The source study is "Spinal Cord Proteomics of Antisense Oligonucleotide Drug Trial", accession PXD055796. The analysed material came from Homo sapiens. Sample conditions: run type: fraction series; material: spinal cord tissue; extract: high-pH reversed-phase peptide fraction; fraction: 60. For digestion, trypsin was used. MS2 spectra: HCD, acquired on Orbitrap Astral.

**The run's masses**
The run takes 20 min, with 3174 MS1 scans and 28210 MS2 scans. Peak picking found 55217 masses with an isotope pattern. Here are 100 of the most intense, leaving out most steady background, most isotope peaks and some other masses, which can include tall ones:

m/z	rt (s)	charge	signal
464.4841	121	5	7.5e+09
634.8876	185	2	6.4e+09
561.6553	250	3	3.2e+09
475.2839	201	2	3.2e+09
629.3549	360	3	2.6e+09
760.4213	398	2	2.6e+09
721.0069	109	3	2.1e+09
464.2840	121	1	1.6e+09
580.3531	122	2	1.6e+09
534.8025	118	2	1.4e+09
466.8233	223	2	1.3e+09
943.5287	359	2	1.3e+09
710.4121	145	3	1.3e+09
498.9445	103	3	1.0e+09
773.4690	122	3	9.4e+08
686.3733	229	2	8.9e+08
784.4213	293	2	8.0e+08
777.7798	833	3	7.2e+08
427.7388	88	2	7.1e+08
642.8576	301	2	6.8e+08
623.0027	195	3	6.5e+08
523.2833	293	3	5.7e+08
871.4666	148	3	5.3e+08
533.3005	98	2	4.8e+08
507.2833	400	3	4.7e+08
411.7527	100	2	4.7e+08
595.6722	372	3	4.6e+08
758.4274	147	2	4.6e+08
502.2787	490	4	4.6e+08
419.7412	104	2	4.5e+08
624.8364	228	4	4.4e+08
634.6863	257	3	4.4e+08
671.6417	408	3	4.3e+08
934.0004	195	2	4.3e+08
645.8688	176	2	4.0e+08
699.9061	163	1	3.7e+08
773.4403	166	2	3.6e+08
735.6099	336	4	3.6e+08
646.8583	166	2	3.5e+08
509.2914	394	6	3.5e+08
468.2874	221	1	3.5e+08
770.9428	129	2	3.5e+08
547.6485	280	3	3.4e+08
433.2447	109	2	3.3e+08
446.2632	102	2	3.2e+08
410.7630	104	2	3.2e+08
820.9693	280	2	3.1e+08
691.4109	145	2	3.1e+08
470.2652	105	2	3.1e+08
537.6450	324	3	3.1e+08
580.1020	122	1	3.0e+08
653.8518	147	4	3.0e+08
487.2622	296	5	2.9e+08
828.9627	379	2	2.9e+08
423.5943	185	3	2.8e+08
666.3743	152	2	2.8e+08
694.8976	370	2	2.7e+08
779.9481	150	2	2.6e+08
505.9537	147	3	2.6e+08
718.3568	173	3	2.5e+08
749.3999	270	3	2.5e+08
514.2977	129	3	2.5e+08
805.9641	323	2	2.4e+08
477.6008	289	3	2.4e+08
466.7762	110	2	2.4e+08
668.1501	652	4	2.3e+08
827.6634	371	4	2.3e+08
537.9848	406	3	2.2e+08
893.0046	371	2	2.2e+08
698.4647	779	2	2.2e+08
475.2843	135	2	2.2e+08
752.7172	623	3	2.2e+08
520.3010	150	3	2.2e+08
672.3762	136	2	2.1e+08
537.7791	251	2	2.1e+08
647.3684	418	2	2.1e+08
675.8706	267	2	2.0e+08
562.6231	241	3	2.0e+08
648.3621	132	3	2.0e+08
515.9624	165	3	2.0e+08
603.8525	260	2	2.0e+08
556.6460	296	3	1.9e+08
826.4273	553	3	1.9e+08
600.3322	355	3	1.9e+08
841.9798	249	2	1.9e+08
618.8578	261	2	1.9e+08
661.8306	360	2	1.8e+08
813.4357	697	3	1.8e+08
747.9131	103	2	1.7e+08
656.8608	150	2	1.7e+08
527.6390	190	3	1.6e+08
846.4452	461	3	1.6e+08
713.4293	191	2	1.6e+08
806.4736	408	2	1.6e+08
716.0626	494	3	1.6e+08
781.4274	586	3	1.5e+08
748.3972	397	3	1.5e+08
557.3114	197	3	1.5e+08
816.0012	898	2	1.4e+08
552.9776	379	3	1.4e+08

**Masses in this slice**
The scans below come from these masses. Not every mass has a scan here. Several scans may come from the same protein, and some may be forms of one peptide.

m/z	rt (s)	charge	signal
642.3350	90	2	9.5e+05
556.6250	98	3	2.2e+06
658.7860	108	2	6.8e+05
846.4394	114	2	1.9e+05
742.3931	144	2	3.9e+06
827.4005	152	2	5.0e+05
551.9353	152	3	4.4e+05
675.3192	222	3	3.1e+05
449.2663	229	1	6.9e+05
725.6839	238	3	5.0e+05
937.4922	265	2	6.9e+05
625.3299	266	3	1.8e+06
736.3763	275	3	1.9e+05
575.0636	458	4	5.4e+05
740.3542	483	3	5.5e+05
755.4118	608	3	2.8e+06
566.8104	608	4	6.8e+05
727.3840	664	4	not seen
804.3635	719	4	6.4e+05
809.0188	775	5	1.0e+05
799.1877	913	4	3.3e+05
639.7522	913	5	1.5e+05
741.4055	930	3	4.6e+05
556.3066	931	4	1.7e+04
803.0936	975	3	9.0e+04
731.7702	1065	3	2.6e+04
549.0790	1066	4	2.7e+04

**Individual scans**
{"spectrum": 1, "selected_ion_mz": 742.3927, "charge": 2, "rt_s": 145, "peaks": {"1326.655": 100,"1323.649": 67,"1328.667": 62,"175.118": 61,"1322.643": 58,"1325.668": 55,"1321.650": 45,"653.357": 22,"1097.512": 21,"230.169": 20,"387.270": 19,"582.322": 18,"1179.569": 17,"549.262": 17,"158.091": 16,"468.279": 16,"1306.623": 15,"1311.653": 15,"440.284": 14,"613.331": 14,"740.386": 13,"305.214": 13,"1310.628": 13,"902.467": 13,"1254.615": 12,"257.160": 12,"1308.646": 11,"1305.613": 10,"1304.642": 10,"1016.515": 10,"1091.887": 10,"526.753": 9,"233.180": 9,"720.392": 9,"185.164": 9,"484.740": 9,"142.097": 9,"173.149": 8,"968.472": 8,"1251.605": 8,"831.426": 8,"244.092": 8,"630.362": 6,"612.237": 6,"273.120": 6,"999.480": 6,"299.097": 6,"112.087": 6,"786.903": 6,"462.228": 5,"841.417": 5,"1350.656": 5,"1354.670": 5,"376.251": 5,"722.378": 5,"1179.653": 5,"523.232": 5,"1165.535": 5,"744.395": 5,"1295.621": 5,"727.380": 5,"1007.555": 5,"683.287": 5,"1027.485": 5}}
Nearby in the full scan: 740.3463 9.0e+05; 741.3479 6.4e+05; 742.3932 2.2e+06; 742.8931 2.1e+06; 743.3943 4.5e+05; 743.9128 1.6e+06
Labelled peaks:
175.12: y1 +R
387.27: y3 +LV
630.36: y5 +NE
744.40: y6 +N
831.43: y7 +S
902.47: y8 +A
1016.52: y9 +N
468.28: b1 +[TMTpro]-Y
582.32: b2 +N
653.36: b3 +A
740.39: b4 +S
968.47: b6 +NN
1097.51: b7 +E
158.09: y1-NH3
257.16: y2-NH3
613.33: y5-NH3
727.38: y6-NH3
999.48: y9-NH3
722.38: b4-H2O
440.28: a1
273.12: internal NAS
112.09: imm(R-NH3)
305.21: tag ion
Matches:
  [TMTpro]-YNASNNELVR, near certain, 99%

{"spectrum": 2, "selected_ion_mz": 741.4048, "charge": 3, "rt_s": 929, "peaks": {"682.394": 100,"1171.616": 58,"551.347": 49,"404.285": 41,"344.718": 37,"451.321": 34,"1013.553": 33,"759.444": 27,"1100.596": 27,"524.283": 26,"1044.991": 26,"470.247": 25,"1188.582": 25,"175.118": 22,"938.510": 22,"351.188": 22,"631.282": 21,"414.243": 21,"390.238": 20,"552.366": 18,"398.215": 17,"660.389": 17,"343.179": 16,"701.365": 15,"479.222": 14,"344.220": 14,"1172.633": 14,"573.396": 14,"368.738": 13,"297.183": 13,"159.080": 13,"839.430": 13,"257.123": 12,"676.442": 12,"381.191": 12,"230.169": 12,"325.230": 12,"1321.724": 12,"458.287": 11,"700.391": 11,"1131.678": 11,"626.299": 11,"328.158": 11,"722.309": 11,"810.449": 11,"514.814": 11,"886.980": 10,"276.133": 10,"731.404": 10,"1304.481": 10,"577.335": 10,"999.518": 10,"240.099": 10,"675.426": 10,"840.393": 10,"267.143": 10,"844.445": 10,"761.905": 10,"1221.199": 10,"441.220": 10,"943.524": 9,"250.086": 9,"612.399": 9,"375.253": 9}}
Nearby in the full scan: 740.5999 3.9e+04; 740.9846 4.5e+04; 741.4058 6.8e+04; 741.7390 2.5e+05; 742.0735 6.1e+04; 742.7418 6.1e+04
Labelled peaks:
175.12: y1 +R
441.22: y3 +HE
701.37: y5 +FL
351.19: y5 2+
1013.55: y8 +ALQ
1100.60: y9 +S
1171.62: y10 +A
404.29: b1 +[TMTpro]-V
551.35: b2 +F
682.39: b3 +M
810.45: b4 +Q
938.51: b5 +Q
761.91: y13-H2O 2+
398.22: internal FLH
Matches:
  [TMTpro]-VFMQQLASALQFLHER, near certain, 99%

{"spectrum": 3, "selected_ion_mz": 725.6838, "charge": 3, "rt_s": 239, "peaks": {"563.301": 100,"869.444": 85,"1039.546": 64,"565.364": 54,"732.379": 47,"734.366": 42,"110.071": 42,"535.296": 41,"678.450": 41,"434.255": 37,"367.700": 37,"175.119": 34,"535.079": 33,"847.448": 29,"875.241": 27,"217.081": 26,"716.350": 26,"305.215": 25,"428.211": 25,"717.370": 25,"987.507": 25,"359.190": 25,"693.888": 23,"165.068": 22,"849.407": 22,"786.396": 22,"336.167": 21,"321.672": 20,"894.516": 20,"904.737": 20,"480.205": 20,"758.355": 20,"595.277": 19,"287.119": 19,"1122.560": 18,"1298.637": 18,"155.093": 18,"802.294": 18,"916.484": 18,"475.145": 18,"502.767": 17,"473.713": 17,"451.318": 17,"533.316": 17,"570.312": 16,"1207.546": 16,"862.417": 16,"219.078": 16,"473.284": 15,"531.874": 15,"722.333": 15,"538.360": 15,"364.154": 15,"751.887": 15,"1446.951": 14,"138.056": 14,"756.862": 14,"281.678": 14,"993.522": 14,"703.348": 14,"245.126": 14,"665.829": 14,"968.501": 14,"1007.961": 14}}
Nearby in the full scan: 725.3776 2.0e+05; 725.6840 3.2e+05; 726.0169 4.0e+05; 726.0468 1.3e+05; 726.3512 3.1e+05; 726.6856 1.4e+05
Labelled peaks:
175.12: y1 +R
473.28: y5
732.38: y7 +C[Carbamidomethyl]V
869.44: y8 +H
968.50: y9 +V
1039.55: y10 +A
1298.64: y12 +C[Carbamidomethyl]V
758.36: y14 2+ +GC[Carbamidomethyl]
434.26: b1 +[TMTpro]-E
563.30: b2 +E
717.37: b4 +PG
1207.55: b8
722.33: b10 2+ +VH
535.30: a2
475.15: internal PGC[Carbamidomethyl]C[Carbamidomethyl]
110.07: imm(H)
305.22: tag ion
Matches:
  [TMTpro]-EEPGC[Carbamidomethyl]C[Carbamidomethyl]VAVHC[Carbamidomethyl]VAGLGR, near certain, 99%

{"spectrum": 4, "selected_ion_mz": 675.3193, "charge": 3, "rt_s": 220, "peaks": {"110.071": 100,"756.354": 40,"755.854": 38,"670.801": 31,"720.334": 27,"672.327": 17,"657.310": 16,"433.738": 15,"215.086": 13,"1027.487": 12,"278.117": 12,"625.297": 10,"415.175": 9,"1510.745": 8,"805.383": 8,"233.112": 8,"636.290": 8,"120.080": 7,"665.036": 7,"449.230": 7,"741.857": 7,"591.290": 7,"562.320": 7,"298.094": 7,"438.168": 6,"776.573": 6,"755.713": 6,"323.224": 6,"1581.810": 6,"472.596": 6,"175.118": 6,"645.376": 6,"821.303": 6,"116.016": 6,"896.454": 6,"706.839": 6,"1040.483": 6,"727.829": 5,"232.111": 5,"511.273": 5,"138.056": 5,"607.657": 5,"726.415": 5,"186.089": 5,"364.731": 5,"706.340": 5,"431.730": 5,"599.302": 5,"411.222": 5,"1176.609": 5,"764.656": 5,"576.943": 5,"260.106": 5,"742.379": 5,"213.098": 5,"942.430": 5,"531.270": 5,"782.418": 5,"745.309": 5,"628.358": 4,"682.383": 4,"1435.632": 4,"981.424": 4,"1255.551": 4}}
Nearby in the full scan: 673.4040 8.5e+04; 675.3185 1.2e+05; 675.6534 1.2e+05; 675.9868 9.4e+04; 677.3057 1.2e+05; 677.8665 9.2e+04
Labelled peaks:
278.12: y2 +C[Carbamidomethyl]V
415.18: y3 +H
433.74: b4 2+
670.80: b8 2+
720.33: b9 2+ +V
755.85: b10 2+ +A
805.38: b11 2+ +V
260.11: y2-H2O
110.07: imm(H)
120.08: imm(F)
756.35: b10 2+ iso1
Matches:
  [TMTpro]-FREEPGC[Carbamidomethyl]C[Carbamidomethyl]VAVHC[Carbamidomethyl]V, toss-up, 55%

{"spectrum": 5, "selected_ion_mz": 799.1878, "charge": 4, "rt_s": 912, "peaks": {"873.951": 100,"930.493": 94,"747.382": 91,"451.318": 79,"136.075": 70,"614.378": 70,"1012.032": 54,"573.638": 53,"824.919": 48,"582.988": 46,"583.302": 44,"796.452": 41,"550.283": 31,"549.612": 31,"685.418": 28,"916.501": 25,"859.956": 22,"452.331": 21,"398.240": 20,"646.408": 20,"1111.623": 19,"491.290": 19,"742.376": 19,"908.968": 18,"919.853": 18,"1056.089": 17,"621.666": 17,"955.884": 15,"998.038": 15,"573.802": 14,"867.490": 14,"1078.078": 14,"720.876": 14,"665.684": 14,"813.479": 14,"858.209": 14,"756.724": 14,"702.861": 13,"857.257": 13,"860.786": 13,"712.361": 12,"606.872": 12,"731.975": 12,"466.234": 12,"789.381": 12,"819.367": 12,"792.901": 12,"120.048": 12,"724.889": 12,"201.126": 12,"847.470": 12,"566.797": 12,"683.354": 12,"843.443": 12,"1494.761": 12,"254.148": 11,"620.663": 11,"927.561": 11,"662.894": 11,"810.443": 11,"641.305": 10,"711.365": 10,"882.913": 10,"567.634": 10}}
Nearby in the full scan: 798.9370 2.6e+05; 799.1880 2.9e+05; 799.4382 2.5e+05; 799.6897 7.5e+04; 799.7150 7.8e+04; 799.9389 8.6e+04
Labelled peaks:
451.32: y1 +K[TMTpro]
614.38: y2 +Y
685.42: y3 +A
813.48: y4 +Q
646.41: b3 +[TMTpro]-DLL
683.35: b8 2+
747.38: b10 2+ +GA
873.95: b13 2+ +PGV
930.49: b14 2+ +I
620.66: b14 3+
1012.03: b15 2+ +Y
796.45: y4-NH3
702.86: b9-H2O 2+
254.15: internal PGV
136.08: imm(Y)
Matches:
  [TMTpro]-DLLVHWC[Carbamidomethyl]HGAPGVIYMLIQAYK[TMTpro] at M+1, very likely, 90%

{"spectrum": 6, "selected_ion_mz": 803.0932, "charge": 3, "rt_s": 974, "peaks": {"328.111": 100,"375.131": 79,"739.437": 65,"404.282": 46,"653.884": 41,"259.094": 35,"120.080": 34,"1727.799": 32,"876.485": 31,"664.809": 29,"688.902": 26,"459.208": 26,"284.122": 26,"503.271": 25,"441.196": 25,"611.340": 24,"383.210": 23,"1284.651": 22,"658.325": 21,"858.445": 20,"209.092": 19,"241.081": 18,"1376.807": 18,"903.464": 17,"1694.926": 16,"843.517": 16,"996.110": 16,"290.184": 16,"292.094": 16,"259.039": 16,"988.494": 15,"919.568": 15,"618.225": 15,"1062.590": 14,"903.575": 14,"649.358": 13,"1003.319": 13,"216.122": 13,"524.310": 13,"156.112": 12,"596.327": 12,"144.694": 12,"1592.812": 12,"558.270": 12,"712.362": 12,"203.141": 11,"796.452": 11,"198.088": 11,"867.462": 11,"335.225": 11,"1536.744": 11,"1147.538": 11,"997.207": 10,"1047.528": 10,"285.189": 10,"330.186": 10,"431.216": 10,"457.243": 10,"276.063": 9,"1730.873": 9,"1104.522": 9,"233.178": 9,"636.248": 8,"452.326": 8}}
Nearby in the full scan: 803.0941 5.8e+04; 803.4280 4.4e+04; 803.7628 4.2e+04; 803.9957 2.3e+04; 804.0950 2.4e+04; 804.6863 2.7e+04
Labelled peaks:
1376.81: y9
688.90: y9 2+
259.09: b2 +[Acetyl]-SE
459.21: b4 +SL
558.27: b5 +V
867.46: y12-NH3 2+
241.08: b2-H2O
328.11: b3-H2O
441.20: b4-H2O
431.22: a4
375.13: internal VC[Carbamidomethyl]D
Matches:
  [Acetyl]-SESLVVC[Carbamidomethyl]DVAEDLVEK[TMTpro]LR, toss-up, 60%

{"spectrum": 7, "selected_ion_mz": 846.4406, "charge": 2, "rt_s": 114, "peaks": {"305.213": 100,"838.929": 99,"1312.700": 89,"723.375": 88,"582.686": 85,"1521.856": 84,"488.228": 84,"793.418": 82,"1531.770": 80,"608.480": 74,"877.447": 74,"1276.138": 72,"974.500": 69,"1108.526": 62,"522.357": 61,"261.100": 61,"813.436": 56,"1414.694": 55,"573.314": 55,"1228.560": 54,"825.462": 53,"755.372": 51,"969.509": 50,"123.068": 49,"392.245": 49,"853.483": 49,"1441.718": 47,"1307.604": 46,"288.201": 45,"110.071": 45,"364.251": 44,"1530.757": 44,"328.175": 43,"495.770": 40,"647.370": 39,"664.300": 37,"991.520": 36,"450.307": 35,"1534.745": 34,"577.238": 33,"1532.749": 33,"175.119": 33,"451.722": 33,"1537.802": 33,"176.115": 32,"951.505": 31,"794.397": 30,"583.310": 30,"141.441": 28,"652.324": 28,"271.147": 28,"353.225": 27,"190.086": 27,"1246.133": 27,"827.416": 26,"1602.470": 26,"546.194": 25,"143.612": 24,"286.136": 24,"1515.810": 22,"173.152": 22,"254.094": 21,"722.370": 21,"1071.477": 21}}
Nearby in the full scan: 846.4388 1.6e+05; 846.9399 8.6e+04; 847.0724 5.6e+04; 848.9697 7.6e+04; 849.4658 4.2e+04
Labelled peaks:
825.46: y5
969.51: y7 +GS
392.25: b1 +[TMTpro]-S
652.32: b3 +ME
723.38: b4 +A
951.51: y7-H2O
364.25: a1
305.21: tag ion
Matches:
  [TMTpro]-SMEAGSSTEGK[TMTpro], very likely, 90%

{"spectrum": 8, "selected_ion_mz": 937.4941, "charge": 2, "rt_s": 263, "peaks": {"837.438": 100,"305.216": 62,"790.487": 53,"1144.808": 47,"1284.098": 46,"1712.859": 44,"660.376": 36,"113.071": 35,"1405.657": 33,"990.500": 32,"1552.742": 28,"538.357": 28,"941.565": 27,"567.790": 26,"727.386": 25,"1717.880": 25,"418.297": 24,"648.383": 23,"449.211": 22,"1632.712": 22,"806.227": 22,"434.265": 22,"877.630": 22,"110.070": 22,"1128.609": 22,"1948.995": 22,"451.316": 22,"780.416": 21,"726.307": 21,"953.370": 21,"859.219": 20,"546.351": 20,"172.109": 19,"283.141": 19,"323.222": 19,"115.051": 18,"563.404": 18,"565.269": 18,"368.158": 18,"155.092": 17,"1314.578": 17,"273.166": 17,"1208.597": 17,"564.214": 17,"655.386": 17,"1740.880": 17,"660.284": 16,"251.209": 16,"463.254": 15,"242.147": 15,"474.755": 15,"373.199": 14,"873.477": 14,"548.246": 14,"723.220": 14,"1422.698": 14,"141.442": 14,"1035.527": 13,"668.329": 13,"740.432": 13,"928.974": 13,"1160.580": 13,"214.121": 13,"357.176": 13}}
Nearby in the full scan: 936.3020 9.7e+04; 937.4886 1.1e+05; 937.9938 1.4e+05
Labelled peaks:
451.32: y1 +K[TMTpro]
538.36: y2 +S
740.43: y4 +AM
418.30: b1 +[TMTpro]-L
546.35: b2 +Q
873.48: b5-H2O
1405.66: b10-H2O
928.97: p-NH3 2+
305.22: tag ion
Matches:
  [TMTpro]-LQDTENEAMSK[TMTpro], very likely, 90%

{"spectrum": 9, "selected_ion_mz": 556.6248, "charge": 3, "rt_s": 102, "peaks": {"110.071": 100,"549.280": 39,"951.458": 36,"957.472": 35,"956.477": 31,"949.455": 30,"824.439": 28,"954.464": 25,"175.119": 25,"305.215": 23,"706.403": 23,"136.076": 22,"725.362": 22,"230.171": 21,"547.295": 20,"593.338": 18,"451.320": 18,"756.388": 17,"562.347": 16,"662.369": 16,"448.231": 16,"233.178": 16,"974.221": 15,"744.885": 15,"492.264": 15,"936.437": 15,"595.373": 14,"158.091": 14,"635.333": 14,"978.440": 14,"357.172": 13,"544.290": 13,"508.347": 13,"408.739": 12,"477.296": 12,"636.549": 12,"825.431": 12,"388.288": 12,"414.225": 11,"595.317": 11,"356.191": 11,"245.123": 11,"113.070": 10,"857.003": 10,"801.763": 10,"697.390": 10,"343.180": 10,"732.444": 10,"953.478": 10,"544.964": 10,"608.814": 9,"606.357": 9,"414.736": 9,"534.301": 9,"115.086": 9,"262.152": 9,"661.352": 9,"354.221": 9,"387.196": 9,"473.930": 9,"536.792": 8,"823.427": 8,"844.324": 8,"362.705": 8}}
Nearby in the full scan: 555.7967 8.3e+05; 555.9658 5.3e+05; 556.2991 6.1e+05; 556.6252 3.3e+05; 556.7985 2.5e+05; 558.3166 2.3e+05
Labelled peaks:
451.32: y1 +K[TMTpro]
508.35: y2 +G
595.37: y3 +S
732.44: y4 +H
549.28: b2 +[TMTpro]-ED
662.37: b3 +L
936.44: b5 +C[Carbamidomethyl]N
414.74: y5-H2O 2+
608.81: y8-H2O 2+
110.07: imm(H)
305.22: tag ion
Matches:
  [TMTpro]-EDLC[Carbamidomethyl]NHSGK[TMTpro], likely, 80%

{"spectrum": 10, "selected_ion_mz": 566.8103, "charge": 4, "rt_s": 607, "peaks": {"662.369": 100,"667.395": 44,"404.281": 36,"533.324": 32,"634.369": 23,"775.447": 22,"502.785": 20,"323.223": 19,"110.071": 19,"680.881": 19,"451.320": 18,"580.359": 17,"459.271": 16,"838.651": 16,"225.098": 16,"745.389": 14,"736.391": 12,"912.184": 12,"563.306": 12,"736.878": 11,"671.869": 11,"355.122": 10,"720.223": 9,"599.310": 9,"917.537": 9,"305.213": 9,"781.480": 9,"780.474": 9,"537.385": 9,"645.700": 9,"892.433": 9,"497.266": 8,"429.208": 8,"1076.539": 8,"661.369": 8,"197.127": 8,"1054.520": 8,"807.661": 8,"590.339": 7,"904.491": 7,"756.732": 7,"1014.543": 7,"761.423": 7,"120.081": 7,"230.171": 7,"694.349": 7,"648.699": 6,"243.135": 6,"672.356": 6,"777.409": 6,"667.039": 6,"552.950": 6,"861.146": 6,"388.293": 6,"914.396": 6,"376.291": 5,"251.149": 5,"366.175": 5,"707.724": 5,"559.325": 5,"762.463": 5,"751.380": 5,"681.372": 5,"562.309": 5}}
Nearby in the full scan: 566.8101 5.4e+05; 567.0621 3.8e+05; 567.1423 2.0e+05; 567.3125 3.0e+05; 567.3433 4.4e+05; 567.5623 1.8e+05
Labelled peaks:
451.32: y1 +K[TMTpro]
580.36: y2 +E
667.40: y3 +S
780.47: y4 +L
917.54: y5 +H
459.27: y5 2+
502.79: y6 2+ +S
559.33: y7 2+ +I
680.88: y9 2+ +EN
745.39: y10 2+ +E
497.27: y10 3+
404.28: b1 +[TMTpro]-V
533.32: b2 +E
662.37: b3 +E
775.45: b4 +L
904.49: b5 +E
762.46: y4-H2O
671.87: y9-H2O 2+
672.36: y9-NH3 2+
736.39: y10-H2O 2+
736.88: y10-NH3 2+
376.29: a1
634.37: a3
562.31: p-H2O 4+
225.10: internal SH
243.14: internal EL
251.15: internal HL
110.07: imm(H)
305.21: tag ion
781.48: y4 iso1
Matches:
  [TMTpro]-VEELEENISHLSEK[TMTpro], near certain, 99%

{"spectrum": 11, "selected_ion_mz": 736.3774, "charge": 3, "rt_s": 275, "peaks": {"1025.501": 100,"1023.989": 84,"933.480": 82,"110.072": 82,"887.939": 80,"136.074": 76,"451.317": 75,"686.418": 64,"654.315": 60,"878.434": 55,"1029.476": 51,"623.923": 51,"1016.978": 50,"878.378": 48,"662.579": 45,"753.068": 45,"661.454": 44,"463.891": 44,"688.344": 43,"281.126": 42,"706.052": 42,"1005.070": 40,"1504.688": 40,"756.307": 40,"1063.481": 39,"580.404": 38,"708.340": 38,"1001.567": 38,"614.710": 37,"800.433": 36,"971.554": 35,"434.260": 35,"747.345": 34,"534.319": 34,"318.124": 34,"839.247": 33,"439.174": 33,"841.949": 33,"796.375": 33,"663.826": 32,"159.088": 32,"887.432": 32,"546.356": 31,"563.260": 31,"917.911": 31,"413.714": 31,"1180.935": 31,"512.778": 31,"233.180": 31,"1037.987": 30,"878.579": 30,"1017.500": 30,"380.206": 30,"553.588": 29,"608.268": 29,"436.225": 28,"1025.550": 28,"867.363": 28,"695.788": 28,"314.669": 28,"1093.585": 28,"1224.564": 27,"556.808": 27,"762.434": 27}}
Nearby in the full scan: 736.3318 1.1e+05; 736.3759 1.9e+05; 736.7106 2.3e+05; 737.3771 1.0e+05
Labelled peaks:
563.26: y4
878.38: y6 +WE
1504.69: y12
887.43: y14 2+ +IR
434.26: b1 +[TMTpro]-E
1001.57: b6
318.12: y2-NH3
878.43: y14-H2O 2+
686.42: b3-NH3
Matches:
  [TMTpro]-EIRPNSTVQWEEVC[Carbamidomethyl]R, toss-up, 45%

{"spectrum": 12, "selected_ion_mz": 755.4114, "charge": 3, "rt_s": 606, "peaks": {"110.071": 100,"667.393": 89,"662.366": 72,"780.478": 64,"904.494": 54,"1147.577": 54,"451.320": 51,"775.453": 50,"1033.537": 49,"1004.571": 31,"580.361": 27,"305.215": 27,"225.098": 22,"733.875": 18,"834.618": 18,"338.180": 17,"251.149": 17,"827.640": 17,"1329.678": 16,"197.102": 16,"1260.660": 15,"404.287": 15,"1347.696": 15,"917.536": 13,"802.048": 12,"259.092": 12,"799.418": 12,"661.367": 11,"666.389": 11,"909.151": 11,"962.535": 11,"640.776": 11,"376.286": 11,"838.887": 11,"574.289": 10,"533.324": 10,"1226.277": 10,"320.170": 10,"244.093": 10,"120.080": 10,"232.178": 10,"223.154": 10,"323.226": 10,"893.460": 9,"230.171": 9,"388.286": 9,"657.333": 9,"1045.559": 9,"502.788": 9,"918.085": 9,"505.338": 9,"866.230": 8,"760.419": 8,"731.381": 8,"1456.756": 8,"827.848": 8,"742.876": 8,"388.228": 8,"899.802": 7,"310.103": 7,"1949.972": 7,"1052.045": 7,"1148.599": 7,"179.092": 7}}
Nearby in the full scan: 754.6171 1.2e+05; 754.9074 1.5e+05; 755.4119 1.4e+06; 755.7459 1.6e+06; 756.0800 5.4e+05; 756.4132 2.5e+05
Same neutral mass as scan 10, in a different charge state and at about the same time. The peaks in common include scan 10's b4, b5, y1, y2, y3, y4, y5 and y6 2+.
Labelled peaks:
451.32: y1 +K[TMTpro]
580.36: y2 +E
667.39: y3 +S
780.48: y4 +L
917.54: y5 +H
1004.57: y6 +S
502.79: y6 2+
404.29: b1 +[TMTpro]-V
533.32: b2 +E
662.37: b3 +E
775.45: b4 +L
904.49: b5 +E
1033.54: b6 +E
1147.58: b7 +N
1260.66: b8 +I
1347.70: b9 +S
742.88: b10 2+ +H
799.42: b11 2+ +L
1329.68: b9-H2O
733.88: b10-H2O 2+
376.29: a1
197.10: internal SH-CO
223.15: internal HL-CO
225.10: internal SH
244.09: internal EN
251.15: internal HL
259.09: internal EE
320.17: internal ISH-H2O
338.18: internal ISH
110.07: imm(H)
305.22: tag ion
Matches:
  [TMTpro]-VEELEENISHLSEK[TMTpro], near certain, 99%

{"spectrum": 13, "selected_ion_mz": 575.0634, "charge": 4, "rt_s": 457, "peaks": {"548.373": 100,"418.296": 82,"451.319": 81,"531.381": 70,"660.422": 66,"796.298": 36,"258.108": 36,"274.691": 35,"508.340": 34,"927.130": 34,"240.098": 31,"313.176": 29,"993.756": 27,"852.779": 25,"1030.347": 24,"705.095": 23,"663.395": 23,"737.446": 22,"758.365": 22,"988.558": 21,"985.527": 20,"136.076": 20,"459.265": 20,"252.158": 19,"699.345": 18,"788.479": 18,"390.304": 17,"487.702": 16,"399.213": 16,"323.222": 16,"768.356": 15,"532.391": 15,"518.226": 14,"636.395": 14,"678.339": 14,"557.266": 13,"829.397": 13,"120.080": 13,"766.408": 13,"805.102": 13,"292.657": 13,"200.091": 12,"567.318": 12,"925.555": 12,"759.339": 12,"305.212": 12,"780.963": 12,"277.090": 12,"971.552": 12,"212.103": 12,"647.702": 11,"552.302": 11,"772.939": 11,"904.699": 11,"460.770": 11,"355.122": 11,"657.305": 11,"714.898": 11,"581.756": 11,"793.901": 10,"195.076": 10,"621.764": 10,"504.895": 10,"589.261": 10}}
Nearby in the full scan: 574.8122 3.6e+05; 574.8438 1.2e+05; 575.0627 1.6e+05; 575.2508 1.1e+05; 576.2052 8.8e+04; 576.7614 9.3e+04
Labelled peaks:
451.32: y1 +K[TMTpro]
548.37: y2 +P
274.69: y2 2+
663.40: y3 +D
418.30: b1 +[TMTpro]-L
531.38: b2 +L
660.42: b3 +E
788.48: b4 +Q
988.56: b6 +EA
390.30: a1
518.23: internal LM[Oxidation]EQ
305.21: tag ion
Matches:
  [TMTpro]-LLEQEALM[Oxidation]EQQDPK[TMTpro] at M+1, near certain, 99%

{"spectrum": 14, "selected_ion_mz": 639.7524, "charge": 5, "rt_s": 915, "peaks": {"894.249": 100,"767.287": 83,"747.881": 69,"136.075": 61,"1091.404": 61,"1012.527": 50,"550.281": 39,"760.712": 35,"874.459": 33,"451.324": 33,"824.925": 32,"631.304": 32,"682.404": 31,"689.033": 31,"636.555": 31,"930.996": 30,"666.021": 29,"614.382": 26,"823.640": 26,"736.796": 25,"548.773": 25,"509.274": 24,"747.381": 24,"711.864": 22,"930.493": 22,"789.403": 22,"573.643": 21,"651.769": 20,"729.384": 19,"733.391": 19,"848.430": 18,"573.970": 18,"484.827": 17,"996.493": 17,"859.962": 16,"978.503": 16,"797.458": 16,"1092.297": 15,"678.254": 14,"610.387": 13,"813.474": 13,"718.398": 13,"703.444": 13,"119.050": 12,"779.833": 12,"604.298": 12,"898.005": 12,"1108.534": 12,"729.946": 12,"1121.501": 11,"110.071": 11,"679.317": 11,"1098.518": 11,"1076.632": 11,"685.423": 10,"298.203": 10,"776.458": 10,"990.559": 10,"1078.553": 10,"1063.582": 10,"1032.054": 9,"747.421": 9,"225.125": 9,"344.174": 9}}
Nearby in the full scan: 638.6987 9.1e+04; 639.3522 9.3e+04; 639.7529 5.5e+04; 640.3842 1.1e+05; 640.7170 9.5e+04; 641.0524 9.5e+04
Labelled peaks:
451.32: y1 +K[TMTpro]
614.38: y2 +Y
685.42: y3 +A
813.47: y4 +Q
711.86: b9 2+
747.38: b10 2+ +A
930.49: b14 2+
110.07: imm(H)
136.08: imm(Y)
747.88: b10 2+ iso1
931.00: b14 2+ iso1
Matches:
  [TMTpro]-DLLVHWC[Carbamidomethyl]HGAPGVIYMLIQAYK[TMTpro] at M+2, likely, 70%

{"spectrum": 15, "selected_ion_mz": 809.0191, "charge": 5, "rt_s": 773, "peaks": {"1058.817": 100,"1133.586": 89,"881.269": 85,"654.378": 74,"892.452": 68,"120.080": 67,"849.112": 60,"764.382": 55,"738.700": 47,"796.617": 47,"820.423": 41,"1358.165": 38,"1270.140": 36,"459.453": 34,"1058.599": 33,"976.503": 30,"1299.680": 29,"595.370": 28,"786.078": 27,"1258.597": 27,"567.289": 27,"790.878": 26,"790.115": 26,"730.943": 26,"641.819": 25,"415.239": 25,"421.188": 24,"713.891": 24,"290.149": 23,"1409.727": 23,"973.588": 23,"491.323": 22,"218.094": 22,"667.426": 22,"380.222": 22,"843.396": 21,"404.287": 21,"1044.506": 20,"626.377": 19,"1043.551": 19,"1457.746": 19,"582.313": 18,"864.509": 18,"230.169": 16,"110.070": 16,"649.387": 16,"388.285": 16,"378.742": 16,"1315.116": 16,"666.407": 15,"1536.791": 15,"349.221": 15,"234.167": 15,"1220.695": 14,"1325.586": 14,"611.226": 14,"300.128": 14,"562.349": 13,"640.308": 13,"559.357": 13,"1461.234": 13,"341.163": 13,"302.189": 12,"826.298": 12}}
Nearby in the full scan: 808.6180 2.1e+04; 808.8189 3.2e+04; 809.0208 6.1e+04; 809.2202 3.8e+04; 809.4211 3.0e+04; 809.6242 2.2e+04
Labelled peaks:
595.37: y3 +GSK[TMTpro]
666.41: y4 +A
415.24: y5 2+ +Y
976.50: y6 +M[Oxidation]
654.38: b3 +[TMTpro]-VSY
864.51: b5 +PL
649.39: y4-NH3
1043.55: y7-CH4SO
626.38: a3
120.08: imm(F)
Matches:
  [TMTpro]-VSYPLC[Carbamidomethyl]FIFSSPVGC[Carbamidomethyl]K[TMTpro]PEQQMM[Oxidation]YAGSK[TMTpro] at M+1, likely, 80%

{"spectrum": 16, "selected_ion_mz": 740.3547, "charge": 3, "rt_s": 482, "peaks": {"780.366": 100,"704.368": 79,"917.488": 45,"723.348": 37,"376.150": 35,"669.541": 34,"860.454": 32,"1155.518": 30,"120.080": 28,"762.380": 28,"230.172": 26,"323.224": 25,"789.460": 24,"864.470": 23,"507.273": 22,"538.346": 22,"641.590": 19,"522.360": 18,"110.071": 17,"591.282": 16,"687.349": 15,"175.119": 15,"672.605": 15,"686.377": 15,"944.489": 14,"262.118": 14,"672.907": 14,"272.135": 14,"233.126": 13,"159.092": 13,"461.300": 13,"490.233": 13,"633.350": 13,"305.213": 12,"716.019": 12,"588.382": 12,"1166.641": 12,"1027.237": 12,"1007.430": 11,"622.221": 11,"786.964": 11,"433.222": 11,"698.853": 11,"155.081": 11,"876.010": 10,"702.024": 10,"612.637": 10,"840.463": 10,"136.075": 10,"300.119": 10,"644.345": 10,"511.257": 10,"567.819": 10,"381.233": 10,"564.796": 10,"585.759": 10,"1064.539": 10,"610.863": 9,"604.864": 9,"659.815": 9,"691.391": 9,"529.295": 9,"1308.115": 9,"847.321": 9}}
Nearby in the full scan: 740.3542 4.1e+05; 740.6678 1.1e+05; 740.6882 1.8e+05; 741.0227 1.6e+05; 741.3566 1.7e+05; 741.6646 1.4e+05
Labelled peaks:
175.12: y1 +R
490.23: y4 +NSN
591.28: y5 +T
704.37: y6 +L
860.45: y8 +GV
917.49: y9 +G
1064.54: y10 +F
507.27: b2 +[TMTpro]-SD
723.35: b4 +SE
780.37: b5 +G
1155.52: b8 +PYD
272.14: y2-NH3
687.35: y6-NH3
155.08: internal GP
262.12: internal FGG
376.15: internal PYD
120.08: imm(F)
136.08: imm(Y)
305.21: tag ion
Matches:
  [TMTpro]-SDSEGPYDFGGVLTNSNR, near certain, 99%

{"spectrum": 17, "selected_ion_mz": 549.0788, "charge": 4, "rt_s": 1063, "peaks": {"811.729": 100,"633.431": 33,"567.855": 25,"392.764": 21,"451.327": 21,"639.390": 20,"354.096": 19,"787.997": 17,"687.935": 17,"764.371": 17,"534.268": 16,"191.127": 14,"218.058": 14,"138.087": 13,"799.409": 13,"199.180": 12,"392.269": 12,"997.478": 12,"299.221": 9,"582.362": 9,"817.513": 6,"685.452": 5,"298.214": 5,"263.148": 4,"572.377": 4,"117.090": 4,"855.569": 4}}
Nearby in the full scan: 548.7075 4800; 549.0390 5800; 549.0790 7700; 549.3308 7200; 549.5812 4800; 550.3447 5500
Labelled peaks:
451.33: y1 +K[TMTpro]
582.36: y2 +M
639.39: y3 +G
799.41: y4 +C[Carbamidomethyl]
572.38: b3 +[TMTpro]-APV
685.45: b4 +L
855.57: b6 +VA
Matches:
  [TMTpro]-APVLVALALIEC[Carbamidomethyl]GMK[TMTpro], near certain, 99%

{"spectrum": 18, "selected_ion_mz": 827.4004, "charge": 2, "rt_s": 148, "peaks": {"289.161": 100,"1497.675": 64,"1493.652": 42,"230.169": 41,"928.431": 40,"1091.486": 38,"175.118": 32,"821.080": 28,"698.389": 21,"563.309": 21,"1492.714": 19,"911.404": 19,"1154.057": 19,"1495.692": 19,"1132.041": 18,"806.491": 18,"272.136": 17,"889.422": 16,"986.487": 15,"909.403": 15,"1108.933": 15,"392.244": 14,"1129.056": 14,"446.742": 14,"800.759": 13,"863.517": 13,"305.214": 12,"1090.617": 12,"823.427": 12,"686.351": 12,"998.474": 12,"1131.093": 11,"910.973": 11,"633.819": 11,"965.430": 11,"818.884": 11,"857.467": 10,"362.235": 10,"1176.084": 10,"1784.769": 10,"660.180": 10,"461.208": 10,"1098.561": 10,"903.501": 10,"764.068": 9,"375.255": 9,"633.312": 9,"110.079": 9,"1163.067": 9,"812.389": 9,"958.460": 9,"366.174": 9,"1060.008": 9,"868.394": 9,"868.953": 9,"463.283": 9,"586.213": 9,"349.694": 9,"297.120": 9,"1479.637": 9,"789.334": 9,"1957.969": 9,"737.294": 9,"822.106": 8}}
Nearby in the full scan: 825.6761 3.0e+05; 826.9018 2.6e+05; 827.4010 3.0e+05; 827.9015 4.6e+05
Labelled peaks:
175.12: y1 +R
289.16: y2 +N
461.21: y4 +GD
928.43: y8
1091.49: y9 +Y
392.24: b1 +[TMTpro]-S
563.31: b3 +GN
823.43: b5 +YP
272.14: y2-NH3
911.40: y8-NH3
818.88: p-NH3 2+
305.21: tag ion
Matches:
  [TMTpro]-SGNYPPC[Carbamidomethyl]IGDNR, near certain, 99%

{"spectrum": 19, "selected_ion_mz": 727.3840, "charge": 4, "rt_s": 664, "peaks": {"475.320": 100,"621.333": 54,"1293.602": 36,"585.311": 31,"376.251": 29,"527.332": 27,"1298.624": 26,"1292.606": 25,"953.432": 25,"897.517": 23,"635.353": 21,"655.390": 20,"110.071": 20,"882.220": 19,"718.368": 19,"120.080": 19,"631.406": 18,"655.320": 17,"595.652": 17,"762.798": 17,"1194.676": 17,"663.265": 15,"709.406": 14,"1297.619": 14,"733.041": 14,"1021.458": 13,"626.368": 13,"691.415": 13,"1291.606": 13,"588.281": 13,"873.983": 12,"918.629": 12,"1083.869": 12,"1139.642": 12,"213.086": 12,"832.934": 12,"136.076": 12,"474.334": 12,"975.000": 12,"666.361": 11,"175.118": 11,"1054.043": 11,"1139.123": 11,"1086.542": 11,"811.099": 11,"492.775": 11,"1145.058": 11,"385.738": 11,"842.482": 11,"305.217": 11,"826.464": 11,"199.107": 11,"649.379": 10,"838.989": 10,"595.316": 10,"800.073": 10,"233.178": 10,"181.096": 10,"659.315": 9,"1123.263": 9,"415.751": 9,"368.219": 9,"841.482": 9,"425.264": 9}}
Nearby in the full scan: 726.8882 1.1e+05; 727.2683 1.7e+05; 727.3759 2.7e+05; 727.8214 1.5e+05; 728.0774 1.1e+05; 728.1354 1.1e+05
Labelled peaks:
175.12: y1 +R
527.33: y5
655.39: y6 +Q
1194.68: y11
376.25: b1 +[TMTpro]-A
475.32: b2 +V
897.52: b6
305.22: tag ion
Matches:
  [TMTpro]-AVPPNNSNAAEDDLPTVELQGVVPR, very likely, 90%

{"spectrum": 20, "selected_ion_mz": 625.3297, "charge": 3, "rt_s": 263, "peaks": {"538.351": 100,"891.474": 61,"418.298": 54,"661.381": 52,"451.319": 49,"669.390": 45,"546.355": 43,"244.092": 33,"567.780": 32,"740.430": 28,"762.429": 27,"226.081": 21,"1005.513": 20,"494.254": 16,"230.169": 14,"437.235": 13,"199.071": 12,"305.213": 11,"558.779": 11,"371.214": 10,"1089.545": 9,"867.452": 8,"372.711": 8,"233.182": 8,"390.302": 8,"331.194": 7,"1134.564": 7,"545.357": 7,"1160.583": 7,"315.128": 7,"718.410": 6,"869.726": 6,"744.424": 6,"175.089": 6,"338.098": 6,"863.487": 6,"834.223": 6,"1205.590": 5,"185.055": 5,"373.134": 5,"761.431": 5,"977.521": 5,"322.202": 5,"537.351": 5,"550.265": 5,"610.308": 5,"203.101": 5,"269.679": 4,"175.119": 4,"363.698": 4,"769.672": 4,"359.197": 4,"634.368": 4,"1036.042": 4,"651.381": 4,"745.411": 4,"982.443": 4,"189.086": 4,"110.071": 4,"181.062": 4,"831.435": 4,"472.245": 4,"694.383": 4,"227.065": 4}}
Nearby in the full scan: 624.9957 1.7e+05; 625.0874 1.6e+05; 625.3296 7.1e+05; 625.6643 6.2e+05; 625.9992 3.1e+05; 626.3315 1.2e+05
The same neutral mass as scan 8, in a different charge state and at about the same time. Recurring here: scan 8's b1, b2, y1, y2 and y4.
Labelled peaks:
451.32: y1 +K[TMTpro]
538.35: y2 +S
269.68: y2 2+
669.39: y3 +M
740.43: y4 +A
418.30: b1 +[TMTpro]-L
546.36: b2 +Q
661.38: b3 +D
762.43: b4 +T
891.47: b5 +E
1005.51: b6 +N
1134.56: b7 +E
1205.59: b8 +A
651.38: y3-H2O
744.42: b4-H2O
745.41: b4-NH3
390.30: a1
977.52: a6
244.09: internal QD
315.13: internal NEA
373.13: internal ENE
305.21: tag ion
Matches:
  [TMTpro]-LQDTENEAMSK[TMTpro], near certain, 99%

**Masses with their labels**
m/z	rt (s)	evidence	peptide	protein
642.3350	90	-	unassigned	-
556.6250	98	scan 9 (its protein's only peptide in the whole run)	[TMTpro]-EDLC[Carbamidomethyl]NHSGK[TMTpro] (uncertain)	RASA2, if the peptide is right (rests on one peptide)
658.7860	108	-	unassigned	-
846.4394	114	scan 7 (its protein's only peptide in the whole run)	[TMTpro]-SMEAGSSTEGK[TMTpro]	SLC23A2 (rests on one peptide)
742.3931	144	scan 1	[TMTpro]-YNASNNELVR	RPS8
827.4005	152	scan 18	[TMTpro]-SGNYPPC[Carbamidomethyl]IGDNR	LANCL1
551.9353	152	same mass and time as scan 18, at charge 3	[TMTpro]-SGNYPPC[Carbamidomethyl]IGDNR	LANCL1
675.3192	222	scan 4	[TMTpro]-FREEPGC[Carbamidomethyl]C[Carbamidomethyl]VAVHC[Carbamidomethyl]V (uncertain)	PTP4A2, if the peptide is right
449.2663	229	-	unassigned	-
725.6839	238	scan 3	[TMTpro]-EEPGC[Carbamidomethyl]C[Carbamidomethyl]VAVHC[Carbamidomethyl]VAGLGR	PTP4A2
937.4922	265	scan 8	[TMTpro]-LQDTENEAMSK[TMTpro]	FMNL2
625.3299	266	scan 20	[TMTpro]-LQDTENEAMSK[TMTpro]	FMNL2
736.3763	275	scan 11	[TMTpro]-EIRPNSTVQWEEVC[Carbamidomethyl]R (only a guess)	F13A1, if the peptide is right
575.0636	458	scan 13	[TMTpro]-LLEQEALM[Oxidation]EQQDPK[TMTpro] at M+1	FMNL2
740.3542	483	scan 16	[TMTpro]-SDSEGPYDFGGVLTNSNR	SCAI
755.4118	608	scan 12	[TMTpro]-VEELEENISHLSEK[TMTpro]	FMNL2
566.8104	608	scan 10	[TMTpro]-VEELEENISHLSEK[TMTpro]	FMNL2
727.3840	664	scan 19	[TMTpro]-AVPPNNSNAAEDDLPTVELQGVVPR	F13A1
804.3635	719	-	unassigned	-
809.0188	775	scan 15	[TMTpro]-VSYPLC[Carbamidomethyl]FIFSSPVGC[Carbamidomethyl]K[TMTpro]PEQQMM[Oxidation]YAGSK[TMTpro] at M+1 (uncertain)	GMFB (or a close relative), if the peptide is right
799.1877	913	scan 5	[TMTpro]-DLLVHWC[Carbamidomethyl]HGAPGVIYMLIQAYK[TMTpro] at M+1	LANCL1
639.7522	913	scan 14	[TMTpro]-DLLVHWC[Carbamidomethyl]HGAPGVIYMLIQAYK[TMTpro] at M+2 (uncertain)	LANCL1, if the peptide is right
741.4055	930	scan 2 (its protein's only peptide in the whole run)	[TMTpro]-VFMQQLASALQFLHER	ULK3 (rests on one peptide)
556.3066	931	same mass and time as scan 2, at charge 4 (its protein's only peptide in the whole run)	[TMTpro]-VFMQQLASALQFLHER	ULK3 (rests on one peptide)
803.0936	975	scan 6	[Acetyl]-SESLVVC[Carbamidomethyl]DVAEDLVEK[TMTpro]LR (uncertain)	GMFB, if the peptide is right
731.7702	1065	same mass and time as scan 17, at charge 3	[TMTpro]-APVLVALALIEC[Carbamidomethyl]GMK[TMTpro]	PTP4A2
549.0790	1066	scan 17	[TMTpro]-APVLVALALIEC[Carbamidomethyl]GMK[TMTpro]	PTP4A2

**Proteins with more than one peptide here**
- Scans 3 and 17: 2 peptides of Protein tyrosine phosphatase type IVA 2 (PTP4A2, Q12974). These scans cover residues 91-122 of its 167 residues. Scan 4 may belong here too.
- Scans 5 and 18: 2 peptides of Glutathione S-transferase LANCL1 (LANCL1, O43813). These scans cover residues 258-291 of its 399 residues. Scan 14 may belong here too.
- Scans 8, 10, 12, 13 and 20: 3 peptides of Formin-like protein 2 (FMNL2, Q96PY5). These scans cover residues 395-419 and 1002-1015 of its 1086 residues.